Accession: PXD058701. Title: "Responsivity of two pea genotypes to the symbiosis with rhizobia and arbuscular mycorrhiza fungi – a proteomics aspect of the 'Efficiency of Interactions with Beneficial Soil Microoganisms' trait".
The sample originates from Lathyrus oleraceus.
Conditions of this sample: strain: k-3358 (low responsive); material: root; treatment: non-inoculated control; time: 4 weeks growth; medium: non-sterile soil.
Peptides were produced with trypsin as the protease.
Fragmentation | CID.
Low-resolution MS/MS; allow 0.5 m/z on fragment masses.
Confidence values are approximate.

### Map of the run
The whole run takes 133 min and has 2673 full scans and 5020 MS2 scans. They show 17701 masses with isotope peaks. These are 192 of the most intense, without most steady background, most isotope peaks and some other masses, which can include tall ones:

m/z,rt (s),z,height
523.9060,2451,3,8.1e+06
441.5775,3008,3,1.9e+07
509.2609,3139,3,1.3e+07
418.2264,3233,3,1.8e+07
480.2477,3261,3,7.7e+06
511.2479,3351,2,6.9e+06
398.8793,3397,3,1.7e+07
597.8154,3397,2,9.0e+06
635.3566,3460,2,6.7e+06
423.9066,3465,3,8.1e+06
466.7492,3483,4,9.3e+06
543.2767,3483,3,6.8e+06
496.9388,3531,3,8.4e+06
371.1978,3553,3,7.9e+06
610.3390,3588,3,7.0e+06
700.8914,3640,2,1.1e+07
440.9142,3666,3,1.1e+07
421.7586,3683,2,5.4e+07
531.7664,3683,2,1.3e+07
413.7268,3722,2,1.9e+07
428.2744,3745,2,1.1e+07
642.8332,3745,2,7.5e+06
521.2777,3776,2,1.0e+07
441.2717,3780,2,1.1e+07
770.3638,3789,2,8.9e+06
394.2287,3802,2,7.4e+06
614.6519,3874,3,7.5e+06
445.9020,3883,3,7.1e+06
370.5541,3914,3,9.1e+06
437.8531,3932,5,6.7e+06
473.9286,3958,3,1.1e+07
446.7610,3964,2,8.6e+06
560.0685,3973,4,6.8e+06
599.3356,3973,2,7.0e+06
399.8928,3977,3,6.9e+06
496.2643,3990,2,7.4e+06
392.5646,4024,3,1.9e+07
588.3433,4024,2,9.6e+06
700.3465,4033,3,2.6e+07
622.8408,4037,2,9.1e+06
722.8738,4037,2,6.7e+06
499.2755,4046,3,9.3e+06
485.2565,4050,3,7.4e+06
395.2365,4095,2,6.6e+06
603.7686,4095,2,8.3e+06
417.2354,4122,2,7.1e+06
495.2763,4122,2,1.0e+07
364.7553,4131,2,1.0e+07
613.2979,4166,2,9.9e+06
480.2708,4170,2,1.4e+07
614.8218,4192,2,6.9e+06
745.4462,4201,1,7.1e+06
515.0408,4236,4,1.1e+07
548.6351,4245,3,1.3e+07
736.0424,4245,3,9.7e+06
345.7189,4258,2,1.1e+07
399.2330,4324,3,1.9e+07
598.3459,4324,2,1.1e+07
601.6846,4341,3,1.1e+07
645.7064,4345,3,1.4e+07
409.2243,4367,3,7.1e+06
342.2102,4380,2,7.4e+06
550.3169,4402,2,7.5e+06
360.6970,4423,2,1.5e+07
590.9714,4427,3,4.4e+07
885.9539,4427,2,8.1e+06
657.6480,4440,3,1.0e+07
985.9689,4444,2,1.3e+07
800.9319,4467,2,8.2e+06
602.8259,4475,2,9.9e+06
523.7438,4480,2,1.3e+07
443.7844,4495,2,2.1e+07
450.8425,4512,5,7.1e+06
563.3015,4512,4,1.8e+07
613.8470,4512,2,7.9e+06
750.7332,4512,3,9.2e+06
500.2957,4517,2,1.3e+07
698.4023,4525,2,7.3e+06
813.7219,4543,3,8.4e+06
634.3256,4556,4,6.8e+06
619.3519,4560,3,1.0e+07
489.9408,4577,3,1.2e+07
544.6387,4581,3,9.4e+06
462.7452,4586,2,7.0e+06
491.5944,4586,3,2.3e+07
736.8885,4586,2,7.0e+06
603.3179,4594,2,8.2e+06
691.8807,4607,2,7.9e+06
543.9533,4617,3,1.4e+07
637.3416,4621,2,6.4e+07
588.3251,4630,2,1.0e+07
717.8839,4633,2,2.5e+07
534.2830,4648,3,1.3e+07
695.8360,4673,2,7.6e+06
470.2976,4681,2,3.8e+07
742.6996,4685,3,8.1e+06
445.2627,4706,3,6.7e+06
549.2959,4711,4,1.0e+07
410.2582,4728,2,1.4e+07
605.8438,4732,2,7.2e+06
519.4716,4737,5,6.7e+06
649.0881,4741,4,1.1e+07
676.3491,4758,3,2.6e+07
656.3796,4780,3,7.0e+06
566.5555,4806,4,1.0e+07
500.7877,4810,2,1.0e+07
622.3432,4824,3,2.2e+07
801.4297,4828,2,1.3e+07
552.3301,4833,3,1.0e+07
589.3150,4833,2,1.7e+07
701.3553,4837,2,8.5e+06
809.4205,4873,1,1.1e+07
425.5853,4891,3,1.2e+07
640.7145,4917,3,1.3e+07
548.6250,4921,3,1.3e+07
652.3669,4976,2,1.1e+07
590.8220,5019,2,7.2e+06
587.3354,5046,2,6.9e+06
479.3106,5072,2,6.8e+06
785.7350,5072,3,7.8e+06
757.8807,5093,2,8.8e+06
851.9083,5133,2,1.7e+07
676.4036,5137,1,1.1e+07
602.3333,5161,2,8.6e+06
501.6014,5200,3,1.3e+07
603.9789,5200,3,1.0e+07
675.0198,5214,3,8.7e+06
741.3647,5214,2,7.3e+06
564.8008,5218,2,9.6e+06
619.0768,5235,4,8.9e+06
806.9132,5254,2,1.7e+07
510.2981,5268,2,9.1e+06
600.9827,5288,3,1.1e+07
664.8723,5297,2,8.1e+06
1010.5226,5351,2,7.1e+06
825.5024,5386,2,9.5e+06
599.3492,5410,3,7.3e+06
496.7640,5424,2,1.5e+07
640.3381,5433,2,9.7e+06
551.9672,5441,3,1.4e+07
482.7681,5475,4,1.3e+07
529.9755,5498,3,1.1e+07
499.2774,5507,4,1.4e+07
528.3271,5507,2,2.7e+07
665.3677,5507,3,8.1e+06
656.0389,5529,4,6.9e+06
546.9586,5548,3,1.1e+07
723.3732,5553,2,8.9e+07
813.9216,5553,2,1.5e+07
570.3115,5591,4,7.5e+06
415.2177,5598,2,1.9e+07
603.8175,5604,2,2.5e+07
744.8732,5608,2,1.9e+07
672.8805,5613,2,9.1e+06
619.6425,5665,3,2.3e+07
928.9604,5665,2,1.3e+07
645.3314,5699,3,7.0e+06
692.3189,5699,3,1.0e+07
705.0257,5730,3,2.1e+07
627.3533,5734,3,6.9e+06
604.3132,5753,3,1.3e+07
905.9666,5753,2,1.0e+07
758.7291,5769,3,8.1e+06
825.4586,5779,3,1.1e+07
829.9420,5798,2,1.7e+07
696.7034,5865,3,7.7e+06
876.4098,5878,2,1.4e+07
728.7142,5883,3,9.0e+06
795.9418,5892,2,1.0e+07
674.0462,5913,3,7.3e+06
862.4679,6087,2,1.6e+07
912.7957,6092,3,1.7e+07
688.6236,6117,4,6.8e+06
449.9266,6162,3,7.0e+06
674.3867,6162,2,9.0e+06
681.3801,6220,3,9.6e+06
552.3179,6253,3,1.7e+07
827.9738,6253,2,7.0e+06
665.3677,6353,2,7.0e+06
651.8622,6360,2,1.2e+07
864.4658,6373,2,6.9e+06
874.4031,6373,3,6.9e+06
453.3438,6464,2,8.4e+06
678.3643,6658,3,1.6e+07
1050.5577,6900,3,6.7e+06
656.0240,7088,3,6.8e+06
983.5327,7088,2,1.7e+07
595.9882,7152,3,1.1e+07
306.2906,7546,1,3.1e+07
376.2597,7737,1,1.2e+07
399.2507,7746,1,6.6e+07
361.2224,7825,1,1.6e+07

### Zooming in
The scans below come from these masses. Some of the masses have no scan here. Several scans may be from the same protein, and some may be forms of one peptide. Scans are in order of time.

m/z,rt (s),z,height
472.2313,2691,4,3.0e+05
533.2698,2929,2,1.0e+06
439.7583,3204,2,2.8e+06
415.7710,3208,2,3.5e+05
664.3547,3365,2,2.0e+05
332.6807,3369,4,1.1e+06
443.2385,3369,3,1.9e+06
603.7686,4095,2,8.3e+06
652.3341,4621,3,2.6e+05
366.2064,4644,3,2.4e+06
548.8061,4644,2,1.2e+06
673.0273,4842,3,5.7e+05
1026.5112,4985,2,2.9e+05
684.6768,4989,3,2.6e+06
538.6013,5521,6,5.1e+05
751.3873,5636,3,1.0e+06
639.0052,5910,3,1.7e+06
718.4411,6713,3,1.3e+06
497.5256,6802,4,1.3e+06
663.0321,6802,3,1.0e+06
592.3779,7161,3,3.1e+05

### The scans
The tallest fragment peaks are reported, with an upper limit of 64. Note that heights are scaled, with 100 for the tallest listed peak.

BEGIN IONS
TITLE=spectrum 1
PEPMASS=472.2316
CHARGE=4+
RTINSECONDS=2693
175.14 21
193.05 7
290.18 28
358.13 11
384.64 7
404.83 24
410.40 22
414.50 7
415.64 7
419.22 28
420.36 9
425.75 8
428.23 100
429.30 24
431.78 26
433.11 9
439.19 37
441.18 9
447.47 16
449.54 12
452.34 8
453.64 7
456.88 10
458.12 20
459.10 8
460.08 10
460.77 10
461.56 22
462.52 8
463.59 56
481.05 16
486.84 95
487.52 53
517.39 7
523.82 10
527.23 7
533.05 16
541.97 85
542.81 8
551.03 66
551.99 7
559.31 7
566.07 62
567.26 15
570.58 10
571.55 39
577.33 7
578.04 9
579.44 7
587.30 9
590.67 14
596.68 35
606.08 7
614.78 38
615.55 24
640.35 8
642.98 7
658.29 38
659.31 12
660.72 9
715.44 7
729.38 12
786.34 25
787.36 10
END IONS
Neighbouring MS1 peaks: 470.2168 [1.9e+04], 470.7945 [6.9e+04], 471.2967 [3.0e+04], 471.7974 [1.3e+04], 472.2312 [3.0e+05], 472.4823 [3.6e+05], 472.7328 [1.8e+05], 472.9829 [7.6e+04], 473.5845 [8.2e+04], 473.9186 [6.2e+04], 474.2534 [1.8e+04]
Interpretation: no confident match

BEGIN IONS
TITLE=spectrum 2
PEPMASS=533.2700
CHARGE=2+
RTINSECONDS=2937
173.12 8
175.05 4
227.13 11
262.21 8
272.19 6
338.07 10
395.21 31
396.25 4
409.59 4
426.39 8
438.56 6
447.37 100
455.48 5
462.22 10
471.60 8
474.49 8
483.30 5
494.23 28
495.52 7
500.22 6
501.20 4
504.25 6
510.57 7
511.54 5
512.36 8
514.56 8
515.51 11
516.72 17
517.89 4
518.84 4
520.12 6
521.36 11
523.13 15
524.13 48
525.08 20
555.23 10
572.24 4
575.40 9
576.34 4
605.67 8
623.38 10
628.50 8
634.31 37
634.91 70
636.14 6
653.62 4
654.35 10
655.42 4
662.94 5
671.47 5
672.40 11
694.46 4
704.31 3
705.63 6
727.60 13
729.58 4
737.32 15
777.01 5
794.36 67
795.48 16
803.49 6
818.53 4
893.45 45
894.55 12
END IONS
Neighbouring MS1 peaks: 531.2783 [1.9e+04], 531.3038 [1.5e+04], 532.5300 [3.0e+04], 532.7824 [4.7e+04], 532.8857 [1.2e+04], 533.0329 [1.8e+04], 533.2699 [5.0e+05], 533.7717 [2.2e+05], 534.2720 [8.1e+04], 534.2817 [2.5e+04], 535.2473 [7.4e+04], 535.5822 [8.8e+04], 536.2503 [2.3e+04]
Interpretation: TAVGNEVGYR (99%)
Protein: Primary amine oxidase (Q43077)
Fragment assignments:
mz,ion
447.37,y8^2
794.36,y7
524.13,p-H2O^2
893.45,y8
395.21,y3
494.23,y4
795.48,y7 isotope
737.32,y6
894.55,y8 isotope
555.23,b6-NH3
623.38,y5
654.35,b7-NH3
338.07,y2
173.12,b2
272.19,b3
655.42,b7-NH3 isotope
396.25,y3 isotope
175.05,y1
572.24,b6

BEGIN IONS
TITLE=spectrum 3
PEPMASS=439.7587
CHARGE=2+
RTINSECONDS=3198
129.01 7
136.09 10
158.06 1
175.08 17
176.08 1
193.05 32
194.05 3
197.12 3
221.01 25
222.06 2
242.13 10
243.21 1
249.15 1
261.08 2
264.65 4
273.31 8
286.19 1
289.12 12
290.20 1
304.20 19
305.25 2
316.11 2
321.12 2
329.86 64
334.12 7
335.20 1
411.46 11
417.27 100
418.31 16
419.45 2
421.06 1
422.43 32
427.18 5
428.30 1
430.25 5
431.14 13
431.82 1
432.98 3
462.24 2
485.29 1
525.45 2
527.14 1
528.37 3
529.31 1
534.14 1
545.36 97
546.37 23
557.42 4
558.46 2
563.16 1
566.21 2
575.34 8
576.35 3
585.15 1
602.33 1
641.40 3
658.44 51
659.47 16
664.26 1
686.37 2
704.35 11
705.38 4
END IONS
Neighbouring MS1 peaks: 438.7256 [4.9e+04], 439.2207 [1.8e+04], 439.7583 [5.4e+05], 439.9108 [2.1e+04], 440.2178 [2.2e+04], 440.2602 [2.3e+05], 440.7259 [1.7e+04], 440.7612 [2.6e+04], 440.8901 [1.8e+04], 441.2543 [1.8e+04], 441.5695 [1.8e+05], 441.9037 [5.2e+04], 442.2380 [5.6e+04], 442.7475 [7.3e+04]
Interpretation: GYLKIER (99%)
Protein: Uncharacterized protein (KIW84_042585, A0A9D4XBA4)
Fragment assignments:
mz,ion
417.27,y3
545.36,y4
329.86,y5^2
658.44,y5
193.05,a2
221.01,b2
546.37,y4 isotope
304.20,y2
175.08,y1
418.31,y3 isotope
659.47,y5 isotope
704.35,b6
411.46,y6^2
136.09,immonium Y
273.31,y4^2
575.34,b5
334.12,b3
705.38,b6 isotope
557.42,b5-H2O
641.40,y5-NH3
528.37,y4-NH3
576.35,b5 isotope
529.31,y4-NH3 isotope

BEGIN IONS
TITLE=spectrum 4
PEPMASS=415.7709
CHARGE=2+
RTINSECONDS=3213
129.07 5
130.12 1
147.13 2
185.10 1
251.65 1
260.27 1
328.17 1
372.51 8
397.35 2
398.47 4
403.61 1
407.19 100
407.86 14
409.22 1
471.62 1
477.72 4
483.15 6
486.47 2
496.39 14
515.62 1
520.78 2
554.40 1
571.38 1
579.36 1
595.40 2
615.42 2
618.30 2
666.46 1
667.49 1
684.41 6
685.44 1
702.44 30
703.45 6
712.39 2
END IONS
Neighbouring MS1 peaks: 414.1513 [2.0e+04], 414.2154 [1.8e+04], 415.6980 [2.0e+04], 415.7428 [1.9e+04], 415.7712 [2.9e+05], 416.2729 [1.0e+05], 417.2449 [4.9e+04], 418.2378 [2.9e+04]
Interpretation: KSELLLK (98%)
Protein: Glutathione S-transferase (KIW84_021437, A0A9D5B9B4)
Fragment assignments:
mz,ion
407.19,p-H2O^2
702.44,y6
703.45,y6 isotope
129.07,y1-H2O
615.42,y5
147.13,y1
571.38,b5

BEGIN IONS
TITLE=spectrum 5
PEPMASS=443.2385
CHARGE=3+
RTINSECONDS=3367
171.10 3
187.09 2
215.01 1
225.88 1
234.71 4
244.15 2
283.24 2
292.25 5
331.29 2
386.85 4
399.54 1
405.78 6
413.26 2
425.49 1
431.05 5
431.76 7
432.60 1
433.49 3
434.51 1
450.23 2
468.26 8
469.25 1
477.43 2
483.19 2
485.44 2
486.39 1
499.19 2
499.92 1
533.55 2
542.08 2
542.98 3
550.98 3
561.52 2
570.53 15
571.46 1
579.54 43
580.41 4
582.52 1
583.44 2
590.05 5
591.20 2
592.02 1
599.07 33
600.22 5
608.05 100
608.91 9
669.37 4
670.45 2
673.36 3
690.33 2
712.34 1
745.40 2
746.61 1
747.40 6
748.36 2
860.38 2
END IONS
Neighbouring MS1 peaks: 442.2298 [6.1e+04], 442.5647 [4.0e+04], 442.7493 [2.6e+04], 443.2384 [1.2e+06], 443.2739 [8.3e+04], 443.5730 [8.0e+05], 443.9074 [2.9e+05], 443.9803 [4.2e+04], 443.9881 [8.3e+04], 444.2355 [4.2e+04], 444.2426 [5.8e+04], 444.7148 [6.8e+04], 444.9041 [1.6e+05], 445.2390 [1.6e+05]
Interpretation: LGGFKIEDHSPK (99%)
Protein: Glutathione S-transferase (KIW84_021437, A0A9D5B9B4)
Fragment assignments:
mz,ion
608.05,y11^2
579.54,y10^2
599.07,y11-H2O^2
570.53,y10-H2O^2
468.26,y4
431.05,b8^2
292.25,y5^2
234.71,y4^2
171.10,b2
542.98,b10^2
550.98,y9^2
745.40,b7
450.23,y4-H2O
331.29,y3
469.25,y4 isotope

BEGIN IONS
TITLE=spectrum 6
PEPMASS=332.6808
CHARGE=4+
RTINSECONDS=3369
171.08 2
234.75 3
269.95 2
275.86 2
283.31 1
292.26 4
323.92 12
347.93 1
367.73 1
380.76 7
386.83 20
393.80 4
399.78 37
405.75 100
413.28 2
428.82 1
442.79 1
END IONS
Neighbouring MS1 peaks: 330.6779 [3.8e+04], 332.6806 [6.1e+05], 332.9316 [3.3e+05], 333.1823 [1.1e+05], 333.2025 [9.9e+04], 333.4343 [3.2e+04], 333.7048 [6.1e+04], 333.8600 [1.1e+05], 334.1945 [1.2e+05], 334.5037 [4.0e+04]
Interpretation: LGGFKIEDHSPK (99%)
Protein: Glutathione S-transferase (KIW84_021437, A0A9D5B9B4)
Fragment assignments:
mz,ion
405.75,y11^3
386.83,y10^3
292.26,y5^2
234.75,y4^2
275.86,y7^3

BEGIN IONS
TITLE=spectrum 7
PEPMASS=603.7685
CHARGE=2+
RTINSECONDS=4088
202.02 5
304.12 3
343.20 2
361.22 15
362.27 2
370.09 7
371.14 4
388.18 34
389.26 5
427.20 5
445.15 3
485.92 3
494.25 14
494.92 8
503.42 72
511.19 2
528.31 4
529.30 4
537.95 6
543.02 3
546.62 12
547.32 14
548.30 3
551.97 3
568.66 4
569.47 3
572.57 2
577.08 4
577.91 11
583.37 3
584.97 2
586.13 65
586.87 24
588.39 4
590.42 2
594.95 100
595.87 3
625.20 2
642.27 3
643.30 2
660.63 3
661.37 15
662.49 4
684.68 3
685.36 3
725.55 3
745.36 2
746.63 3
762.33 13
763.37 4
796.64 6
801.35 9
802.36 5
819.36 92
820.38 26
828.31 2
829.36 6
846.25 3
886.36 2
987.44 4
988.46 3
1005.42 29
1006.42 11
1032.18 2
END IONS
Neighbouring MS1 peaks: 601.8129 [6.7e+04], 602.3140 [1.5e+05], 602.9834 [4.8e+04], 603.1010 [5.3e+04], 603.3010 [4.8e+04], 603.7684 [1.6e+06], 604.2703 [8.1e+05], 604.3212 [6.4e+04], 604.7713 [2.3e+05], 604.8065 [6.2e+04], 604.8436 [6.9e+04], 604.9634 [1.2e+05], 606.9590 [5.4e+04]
Interpretation: NSWGTNWGER (99%)
Protein: Uncharacterized protein (KIW84_042585, A0A9D4XBA4)
Fragment assignments:
mz,ion
594.95,p-H2O^2
819.36,y7
503.42,y8^2
388.18,b3
1005.42,y8
820.38,y7 isotope
361.22,y3
661.37,y5
547.32,y4
494.25,y8-H2O^2
762.33,y6
546.62,y9^2
1006.42,y8 isotope
801.35,y7-H2O
370.09,b3-H2O
829.36,b7-NH3
427.20,b4-H2O
202.02,b2
389.26,b3 isotope
528.31,b5-H2O
987.44,y8-H2O
763.37,y6 isotope
662.49,y5 isotope
548.30,y4 isotope
304.12,y2
642.27,b6-H2O
445.15,b4
886.36,b8-NH3
745.36,y6-NH3
828.31,b7-H2O
362.27,y3 isotope
343.20,y3-H2O

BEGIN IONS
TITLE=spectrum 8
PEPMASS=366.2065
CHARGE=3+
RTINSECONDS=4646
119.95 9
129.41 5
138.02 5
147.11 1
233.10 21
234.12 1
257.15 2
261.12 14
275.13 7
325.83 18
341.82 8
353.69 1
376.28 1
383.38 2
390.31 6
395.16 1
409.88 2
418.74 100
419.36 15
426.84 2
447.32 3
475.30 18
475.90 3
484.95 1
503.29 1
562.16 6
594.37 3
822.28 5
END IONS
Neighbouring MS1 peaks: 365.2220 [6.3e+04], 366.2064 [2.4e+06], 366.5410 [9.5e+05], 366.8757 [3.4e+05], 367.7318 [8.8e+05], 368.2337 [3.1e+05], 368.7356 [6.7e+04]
Interpretation: FLADFIDKK (99%)
Protein: Glutathione S-transferase (KIW84_021437, A0A9D5B9B4)
Fragment assignments:
mz,ion
418.74,y7^2
233.10,a2
325.83,y5^2
475.30,y8^2
261.12,b2
119.95,immonium F
275.13,y2
390.31,y3
822.28,b7
138.02,y2^2
447.32,b4
594.37,b5
409.88,y7-H2O^2
383.38,y6^2
503.29,y4
147.11,y1

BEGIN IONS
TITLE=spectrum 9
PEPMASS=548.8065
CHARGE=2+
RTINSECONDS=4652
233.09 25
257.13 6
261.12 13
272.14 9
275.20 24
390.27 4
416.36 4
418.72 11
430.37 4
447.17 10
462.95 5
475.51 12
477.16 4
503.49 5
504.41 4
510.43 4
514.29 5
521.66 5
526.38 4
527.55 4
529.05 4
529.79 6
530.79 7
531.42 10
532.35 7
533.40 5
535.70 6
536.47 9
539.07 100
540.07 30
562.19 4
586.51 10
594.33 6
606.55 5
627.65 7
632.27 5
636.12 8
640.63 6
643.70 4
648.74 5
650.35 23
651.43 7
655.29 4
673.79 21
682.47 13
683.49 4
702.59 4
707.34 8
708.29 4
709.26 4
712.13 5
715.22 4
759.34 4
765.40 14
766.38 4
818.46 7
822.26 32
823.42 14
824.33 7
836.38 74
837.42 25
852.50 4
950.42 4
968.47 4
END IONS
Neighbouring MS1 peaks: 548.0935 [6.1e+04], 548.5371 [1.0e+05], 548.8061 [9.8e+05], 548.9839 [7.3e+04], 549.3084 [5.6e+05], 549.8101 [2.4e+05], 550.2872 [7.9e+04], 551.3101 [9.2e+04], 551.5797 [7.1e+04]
Same neutral mass as scan 8, at another charge and at about the same time. Recurring here: scan 8's b2, b4, b5, b7, y2, y3, y7^2 and y8^2.
Interpretation: FLADFIDKK (99%)
Protein: Glutathione S-transferase (KIW84_021437, A0A9D5B9B4)
Fragment assignments:
mz,ion
836.38,y7
822.26,b7
233.09,a2
837.42,y7 isotope
275.20,y2
650.35,y5
765.40,y6
823.42,b7 isotope
261.12,b2
475.51,y8^2
418.72,y7^2
447.17,b4
707.34,b6
818.46,y7-H2O
651.43,y5 isotope
594.33,b5
257.13,y2-H2O
632.27,y5-H2O
766.38,y6 isotope
708.29,b6 isotope
390.27,y3
950.42,b8

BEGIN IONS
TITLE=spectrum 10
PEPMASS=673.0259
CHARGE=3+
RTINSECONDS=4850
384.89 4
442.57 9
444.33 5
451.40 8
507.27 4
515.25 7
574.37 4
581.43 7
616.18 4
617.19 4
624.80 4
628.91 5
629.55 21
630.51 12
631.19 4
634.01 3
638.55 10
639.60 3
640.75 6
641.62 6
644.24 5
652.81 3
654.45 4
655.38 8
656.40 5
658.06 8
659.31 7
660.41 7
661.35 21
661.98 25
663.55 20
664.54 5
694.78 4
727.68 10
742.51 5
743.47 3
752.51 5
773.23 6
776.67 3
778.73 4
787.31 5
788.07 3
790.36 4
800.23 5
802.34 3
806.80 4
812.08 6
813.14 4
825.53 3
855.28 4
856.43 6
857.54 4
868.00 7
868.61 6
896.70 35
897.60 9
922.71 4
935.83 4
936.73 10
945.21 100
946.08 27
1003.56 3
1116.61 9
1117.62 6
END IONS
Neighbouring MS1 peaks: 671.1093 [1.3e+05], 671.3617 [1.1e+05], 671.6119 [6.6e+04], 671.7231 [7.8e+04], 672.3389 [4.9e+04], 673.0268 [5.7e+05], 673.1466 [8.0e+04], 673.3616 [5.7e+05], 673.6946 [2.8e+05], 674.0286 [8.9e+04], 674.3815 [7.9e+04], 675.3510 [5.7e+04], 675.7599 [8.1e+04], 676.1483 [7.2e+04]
Interpretation: KPGMTRDDLFNINAGIVR (99%)
Protein: malate dehydrogenase (nemdh, O81609)
Fragment assignments:
mz,ion
945.21,y17^2
896.70,y16^2
638.55,b11^2
1116.61,y10
868.00,y15^2
856.43,y8
1117.62,y10 isotope
444.33,y4
742.51,y7
787.31,b14^2
694.78,b12^2
857.54,y8 isotope
1003.56,y9

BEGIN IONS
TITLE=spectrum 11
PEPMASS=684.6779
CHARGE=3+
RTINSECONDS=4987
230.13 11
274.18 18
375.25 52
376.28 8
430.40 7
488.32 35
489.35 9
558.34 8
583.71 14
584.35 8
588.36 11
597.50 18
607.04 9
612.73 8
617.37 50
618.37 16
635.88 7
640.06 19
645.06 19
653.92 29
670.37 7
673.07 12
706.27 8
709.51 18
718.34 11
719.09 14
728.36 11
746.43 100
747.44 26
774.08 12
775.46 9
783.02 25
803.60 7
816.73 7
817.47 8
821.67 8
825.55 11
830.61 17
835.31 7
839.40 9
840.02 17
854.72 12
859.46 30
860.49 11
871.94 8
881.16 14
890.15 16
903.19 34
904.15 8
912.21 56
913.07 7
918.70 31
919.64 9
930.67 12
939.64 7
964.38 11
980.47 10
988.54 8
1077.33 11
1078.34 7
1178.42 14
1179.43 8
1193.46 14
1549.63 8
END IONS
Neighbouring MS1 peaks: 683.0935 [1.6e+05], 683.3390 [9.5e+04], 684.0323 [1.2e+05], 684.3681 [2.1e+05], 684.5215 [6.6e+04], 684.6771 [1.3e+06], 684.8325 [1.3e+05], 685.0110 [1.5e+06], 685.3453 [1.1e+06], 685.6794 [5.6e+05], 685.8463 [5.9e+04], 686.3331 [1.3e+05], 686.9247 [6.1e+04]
Interpretation: TKPSASFTDEEIEELTVR (99%)
Protein: malate dehydrogenase (nemdh, O81609)
Fragment assignments:
mz,ion
746.43,y6
912.21,y16^2
375.25,y3
617.37,y5
488.32,y4
859.46,y7
653.92,b12^2
747.44,y6 isotope
783.02,b14^2
709.51,b13-H2O^2
597.50,b11^2
274.18,y2
830.61,b15-H2O^2
890.15,b16^2
618.37,y5 isotope
1193.46,b11
774.08,b14-H2O^2
930.67,b17-H2O^2
588.36,b11-H2O^2
860.49,y7 isotope
230.13,b2
718.34,b13^2
728.36,y6-H2O
839.40,b15^2
489.35,y4 isotope
775.46,y13-H2O^2
988.54,y8
376.28,y3 isotope
430.40,y7^2
939.64,b17^2

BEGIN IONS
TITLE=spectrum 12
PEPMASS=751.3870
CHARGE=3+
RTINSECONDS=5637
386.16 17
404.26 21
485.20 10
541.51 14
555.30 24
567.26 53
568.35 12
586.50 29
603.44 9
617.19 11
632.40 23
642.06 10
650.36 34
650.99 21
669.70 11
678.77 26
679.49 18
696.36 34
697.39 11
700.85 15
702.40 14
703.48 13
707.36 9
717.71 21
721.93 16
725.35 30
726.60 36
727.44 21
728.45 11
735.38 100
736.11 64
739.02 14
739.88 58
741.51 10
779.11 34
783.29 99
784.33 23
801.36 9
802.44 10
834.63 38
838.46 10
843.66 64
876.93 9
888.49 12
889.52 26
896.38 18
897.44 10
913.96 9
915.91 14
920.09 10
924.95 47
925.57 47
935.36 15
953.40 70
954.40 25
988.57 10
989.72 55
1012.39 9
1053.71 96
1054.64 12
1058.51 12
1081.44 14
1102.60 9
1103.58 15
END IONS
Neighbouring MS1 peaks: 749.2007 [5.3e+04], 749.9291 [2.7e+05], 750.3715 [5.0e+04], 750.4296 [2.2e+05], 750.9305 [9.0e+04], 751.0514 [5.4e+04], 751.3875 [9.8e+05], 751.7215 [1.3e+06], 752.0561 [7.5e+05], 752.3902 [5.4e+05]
Interpretation: KGVEAFIPTDLQGLSEYEQK (99%)
Protein: malate dehydrogenase (nemdh, O81609)
Fragment assignments:
mz,ion
735.38,b14^2
783.29,y6
1053.71,b19^2
953.40,y8
843.66,b16^2
989.72,b18^2
567.26,y4
924.95,b17^2
834.63,b16-H2O^2
726.60,b14-H2O^2
696.36,y5
779.11,b15^2
650.36,b12^2
586.50,b11^2
678.77,b13^2
954.40,y8 isotope
632.40,b6
784.33,y6 isotope
404.26,y3
896.38,y7
1081.44,y9
568.35,y4 isotope
1058.51,b10
697.39,y5 isotope
920.09,y16^2
897.44,y7 isotope
485.20,b5

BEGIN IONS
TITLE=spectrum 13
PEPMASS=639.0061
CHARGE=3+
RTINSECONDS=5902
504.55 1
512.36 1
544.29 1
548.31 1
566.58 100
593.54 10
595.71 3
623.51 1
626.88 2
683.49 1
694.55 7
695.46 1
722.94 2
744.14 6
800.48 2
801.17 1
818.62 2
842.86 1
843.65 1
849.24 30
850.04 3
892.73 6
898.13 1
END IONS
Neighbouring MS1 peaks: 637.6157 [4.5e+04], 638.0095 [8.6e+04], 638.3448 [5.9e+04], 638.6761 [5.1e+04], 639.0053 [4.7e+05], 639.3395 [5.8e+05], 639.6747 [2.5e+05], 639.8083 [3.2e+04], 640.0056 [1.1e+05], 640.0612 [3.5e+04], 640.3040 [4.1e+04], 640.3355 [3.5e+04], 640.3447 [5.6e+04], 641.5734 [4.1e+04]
Interpretation: MSPLVSDLHLYDIANVK (99%)
Protein: malate dehydrogenase (nemdh, O81609)
Fragment assignments:
mz,ion
566.58,y15^3
849.24,y15^2
593.54,y10^2
694.55,y12^2
892.73,y16^2
744.14,y13^2
595.71,y16^3

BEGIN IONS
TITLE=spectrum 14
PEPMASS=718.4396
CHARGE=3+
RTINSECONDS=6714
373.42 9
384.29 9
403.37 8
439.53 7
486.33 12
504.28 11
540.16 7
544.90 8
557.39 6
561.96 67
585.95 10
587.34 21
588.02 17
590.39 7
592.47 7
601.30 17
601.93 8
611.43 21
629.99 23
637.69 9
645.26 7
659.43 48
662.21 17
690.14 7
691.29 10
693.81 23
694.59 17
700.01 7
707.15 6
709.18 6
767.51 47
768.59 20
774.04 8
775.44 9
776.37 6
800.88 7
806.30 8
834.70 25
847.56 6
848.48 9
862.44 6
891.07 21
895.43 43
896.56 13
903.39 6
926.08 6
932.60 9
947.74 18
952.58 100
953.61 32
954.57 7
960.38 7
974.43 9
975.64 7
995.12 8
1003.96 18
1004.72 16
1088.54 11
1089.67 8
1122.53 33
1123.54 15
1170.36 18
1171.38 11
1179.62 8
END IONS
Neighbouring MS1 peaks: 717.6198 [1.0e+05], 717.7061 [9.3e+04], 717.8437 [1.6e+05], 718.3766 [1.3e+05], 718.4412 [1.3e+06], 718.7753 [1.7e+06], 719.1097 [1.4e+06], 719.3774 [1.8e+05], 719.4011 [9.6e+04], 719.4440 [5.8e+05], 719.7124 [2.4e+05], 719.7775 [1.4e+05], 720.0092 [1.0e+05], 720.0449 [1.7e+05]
Interpretation: SYKVALLGAAGGIGQPLALLIK (99%)
Protein: malate dehydrogenase (nemdh, O81609)
Fragment assignments:
mz,ion
952.58,y9
561.96,y11^2
767.51,y7
895.43,y8
1122.53,y11
953.61,y9 isotope
834.70,b18^2
629.99,b14^2
693.81,b15^2
891.07,b19^2
768.59,y7 isotope
947.74,b20^2
1003.96,b21^2
662.21,b6
601.30,b13^2
1123.54,y11 isotope
896.56,y8 isotope
486.33,y4
1088.54,b12
775.44,b7
974.43,b10
384.29,y7^2
373.42,y3
544.90,b12^2
1179.62,y12
995.12,b21-H2O^2
1089.67,b12 isotope
690.14,y15^2
590.39,y12^2
645.26,b6-NH3
557.39,y5
903.39,b9
776.37,b7 isotope

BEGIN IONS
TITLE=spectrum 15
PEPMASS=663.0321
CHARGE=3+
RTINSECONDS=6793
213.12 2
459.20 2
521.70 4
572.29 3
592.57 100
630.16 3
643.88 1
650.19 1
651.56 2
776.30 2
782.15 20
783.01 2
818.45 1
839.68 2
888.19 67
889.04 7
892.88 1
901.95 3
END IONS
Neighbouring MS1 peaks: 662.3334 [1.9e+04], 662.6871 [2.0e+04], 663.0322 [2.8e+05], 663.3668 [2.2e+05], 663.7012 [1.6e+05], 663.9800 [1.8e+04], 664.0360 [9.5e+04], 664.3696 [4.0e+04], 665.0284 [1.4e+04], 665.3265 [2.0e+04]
Interpretation: VLPDPEKVYQFVLHFR (99%)
Protein: Glutathione S-transferase (KIW84_021437, A0A9D5B9B4)
Fragment assignments:
mz,ion
592.57,y14^3
888.19,y14^2
782.15,y12^2
630.16,y15^3
572.29,y4
839.68,y13^2
213.12,b2
459.20,y3
818.45,y6

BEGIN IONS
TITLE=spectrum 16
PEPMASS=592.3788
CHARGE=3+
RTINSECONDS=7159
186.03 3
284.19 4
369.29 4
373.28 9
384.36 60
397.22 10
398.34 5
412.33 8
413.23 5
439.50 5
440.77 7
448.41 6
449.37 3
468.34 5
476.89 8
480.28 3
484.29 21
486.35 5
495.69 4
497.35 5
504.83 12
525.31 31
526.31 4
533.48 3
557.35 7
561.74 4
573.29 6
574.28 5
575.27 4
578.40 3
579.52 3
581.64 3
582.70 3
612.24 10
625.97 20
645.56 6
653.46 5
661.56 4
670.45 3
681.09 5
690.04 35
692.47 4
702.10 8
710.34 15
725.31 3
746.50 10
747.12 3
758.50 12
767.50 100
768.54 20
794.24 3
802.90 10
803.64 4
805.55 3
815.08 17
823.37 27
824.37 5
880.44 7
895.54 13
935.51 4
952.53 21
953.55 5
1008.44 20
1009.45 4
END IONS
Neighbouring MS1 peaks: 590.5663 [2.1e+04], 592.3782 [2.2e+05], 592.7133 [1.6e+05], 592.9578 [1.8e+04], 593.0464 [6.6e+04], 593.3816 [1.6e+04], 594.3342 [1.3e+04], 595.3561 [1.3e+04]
Against scan 14, the neutral mass is about 378.18 Da lighter. Recurring here: scan 14's y3, y4, y5, y7, y7^2, y8, y9 and y15^2. Shifted by that mass, divided by the ion's charge: scan 14's b6 to 284.19 (b3 here), b7 to 397.22 (b4 here), b9 to 525.31 (b6 here), b12 to 710.34 (b9 here), b13^2 to 412.33 (b10^2 here).
Interpretation: VALLGAAGGIGQPLALLIK (99%)
Protein: malate dehydrogenase (nemdh, O81609)
Fragment assignments:
mz,ion
767.50,y7
384.36,y7^2
690.04,y15^2
525.31,b6
823.37,b10
952.53,y9
625.97,y13^2
768.54,y7 isotope
1008.44,b12
815.08,b18^2
710.34,b9
895.54,y8
758.50,b17^2
504.83,b12^2
746.50,y16^2
397.22,b4
802.90,y17^2
373.28,y3
476.89,y9^2
412.33,b10^2
557.35,y5
880.44,b11
440.77,b11^2
953.55,y9 isotope
486.35,y4
824.37,b10 isotope
526.31,b6 isotope
284.19,b3
1009.45,b12 isotope
578.40,b7-H2O
533.48,y10^2
670.45,y6

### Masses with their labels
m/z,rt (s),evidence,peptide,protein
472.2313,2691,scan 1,no label,-
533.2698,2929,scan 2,TAVGNEVGYR,Primary amine oxidase (Q43077)
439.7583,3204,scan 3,GYLKIER,Uncharacterized protein (A0A9D4XBA4)
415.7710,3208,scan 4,KSELLLK,Glutathione S-transferase (A0A9D5B9B4)
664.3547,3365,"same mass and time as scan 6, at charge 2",LGGFKIEDHSPK,Glutathione S-transferase (A0A9D5B9B4)
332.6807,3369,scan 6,LGGFKIEDHSPK,Glutathione S-transferase (A0A9D5B9B4)
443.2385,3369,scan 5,LGGFKIEDHSPK,Glutathione S-transferase (A0A9D5B9B4)
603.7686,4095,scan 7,NSWGTNWGER,Uncharacterized protein (A0A9D4XBA4)
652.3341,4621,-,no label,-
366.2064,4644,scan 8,FLADFIDKK,Glutathione S-transferase (A0A9D5B9B4)
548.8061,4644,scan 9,FLADFIDKK,Glutathione S-transferase (A0A9D5B9B4)
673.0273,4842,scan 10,KPGMTRDDLFNINAGIVR,nemdh
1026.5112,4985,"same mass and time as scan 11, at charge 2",TKPSASFTDEEIEELTVR,nemdh
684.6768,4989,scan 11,TKPSASFTDEEIEELTVR,nemdh
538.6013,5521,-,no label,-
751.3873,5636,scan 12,KGVEAFIPTDLQGLSEYEQK,nemdh
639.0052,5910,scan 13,MSPLVSDLHLYDIANVK,nemdh
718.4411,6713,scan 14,SYKVALLGAAGGIGQPLALLIK,nemdh
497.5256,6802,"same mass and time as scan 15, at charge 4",VLPDPEKVYQFVLHFR,Glutathione S-transferase (A0A9D5B9B4)
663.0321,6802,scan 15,VLPDPEKVYQFVLHFR,Glutathione S-transferase (A0A9D5B9B4)
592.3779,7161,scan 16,VALLGAAGGIGQPLALLIK,nemdh

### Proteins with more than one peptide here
- Scans 3 and 7: 2 peptides of Uncharacterized protein (KIW84_042585, A0A9D4XBA4). These scans cover residues 301-317 of its 367 residues.
- Scans 4, 5, 6, 8, 9 and 15: 4 peptides of Glutathione S-transferase (KIW84_021437, A0A9D5B9B4). These scans cover residues 43-49, 99-107, 172-183 and 200-215 of its 221 residues.
- Scans 10, 11, 12, 13, 14 and 16: 6 peptides of malate dehydrogenase (nemdh, O81609). These scans cover residues 79-117, 160-177, 267-284 and 352-371 of its 398 residues.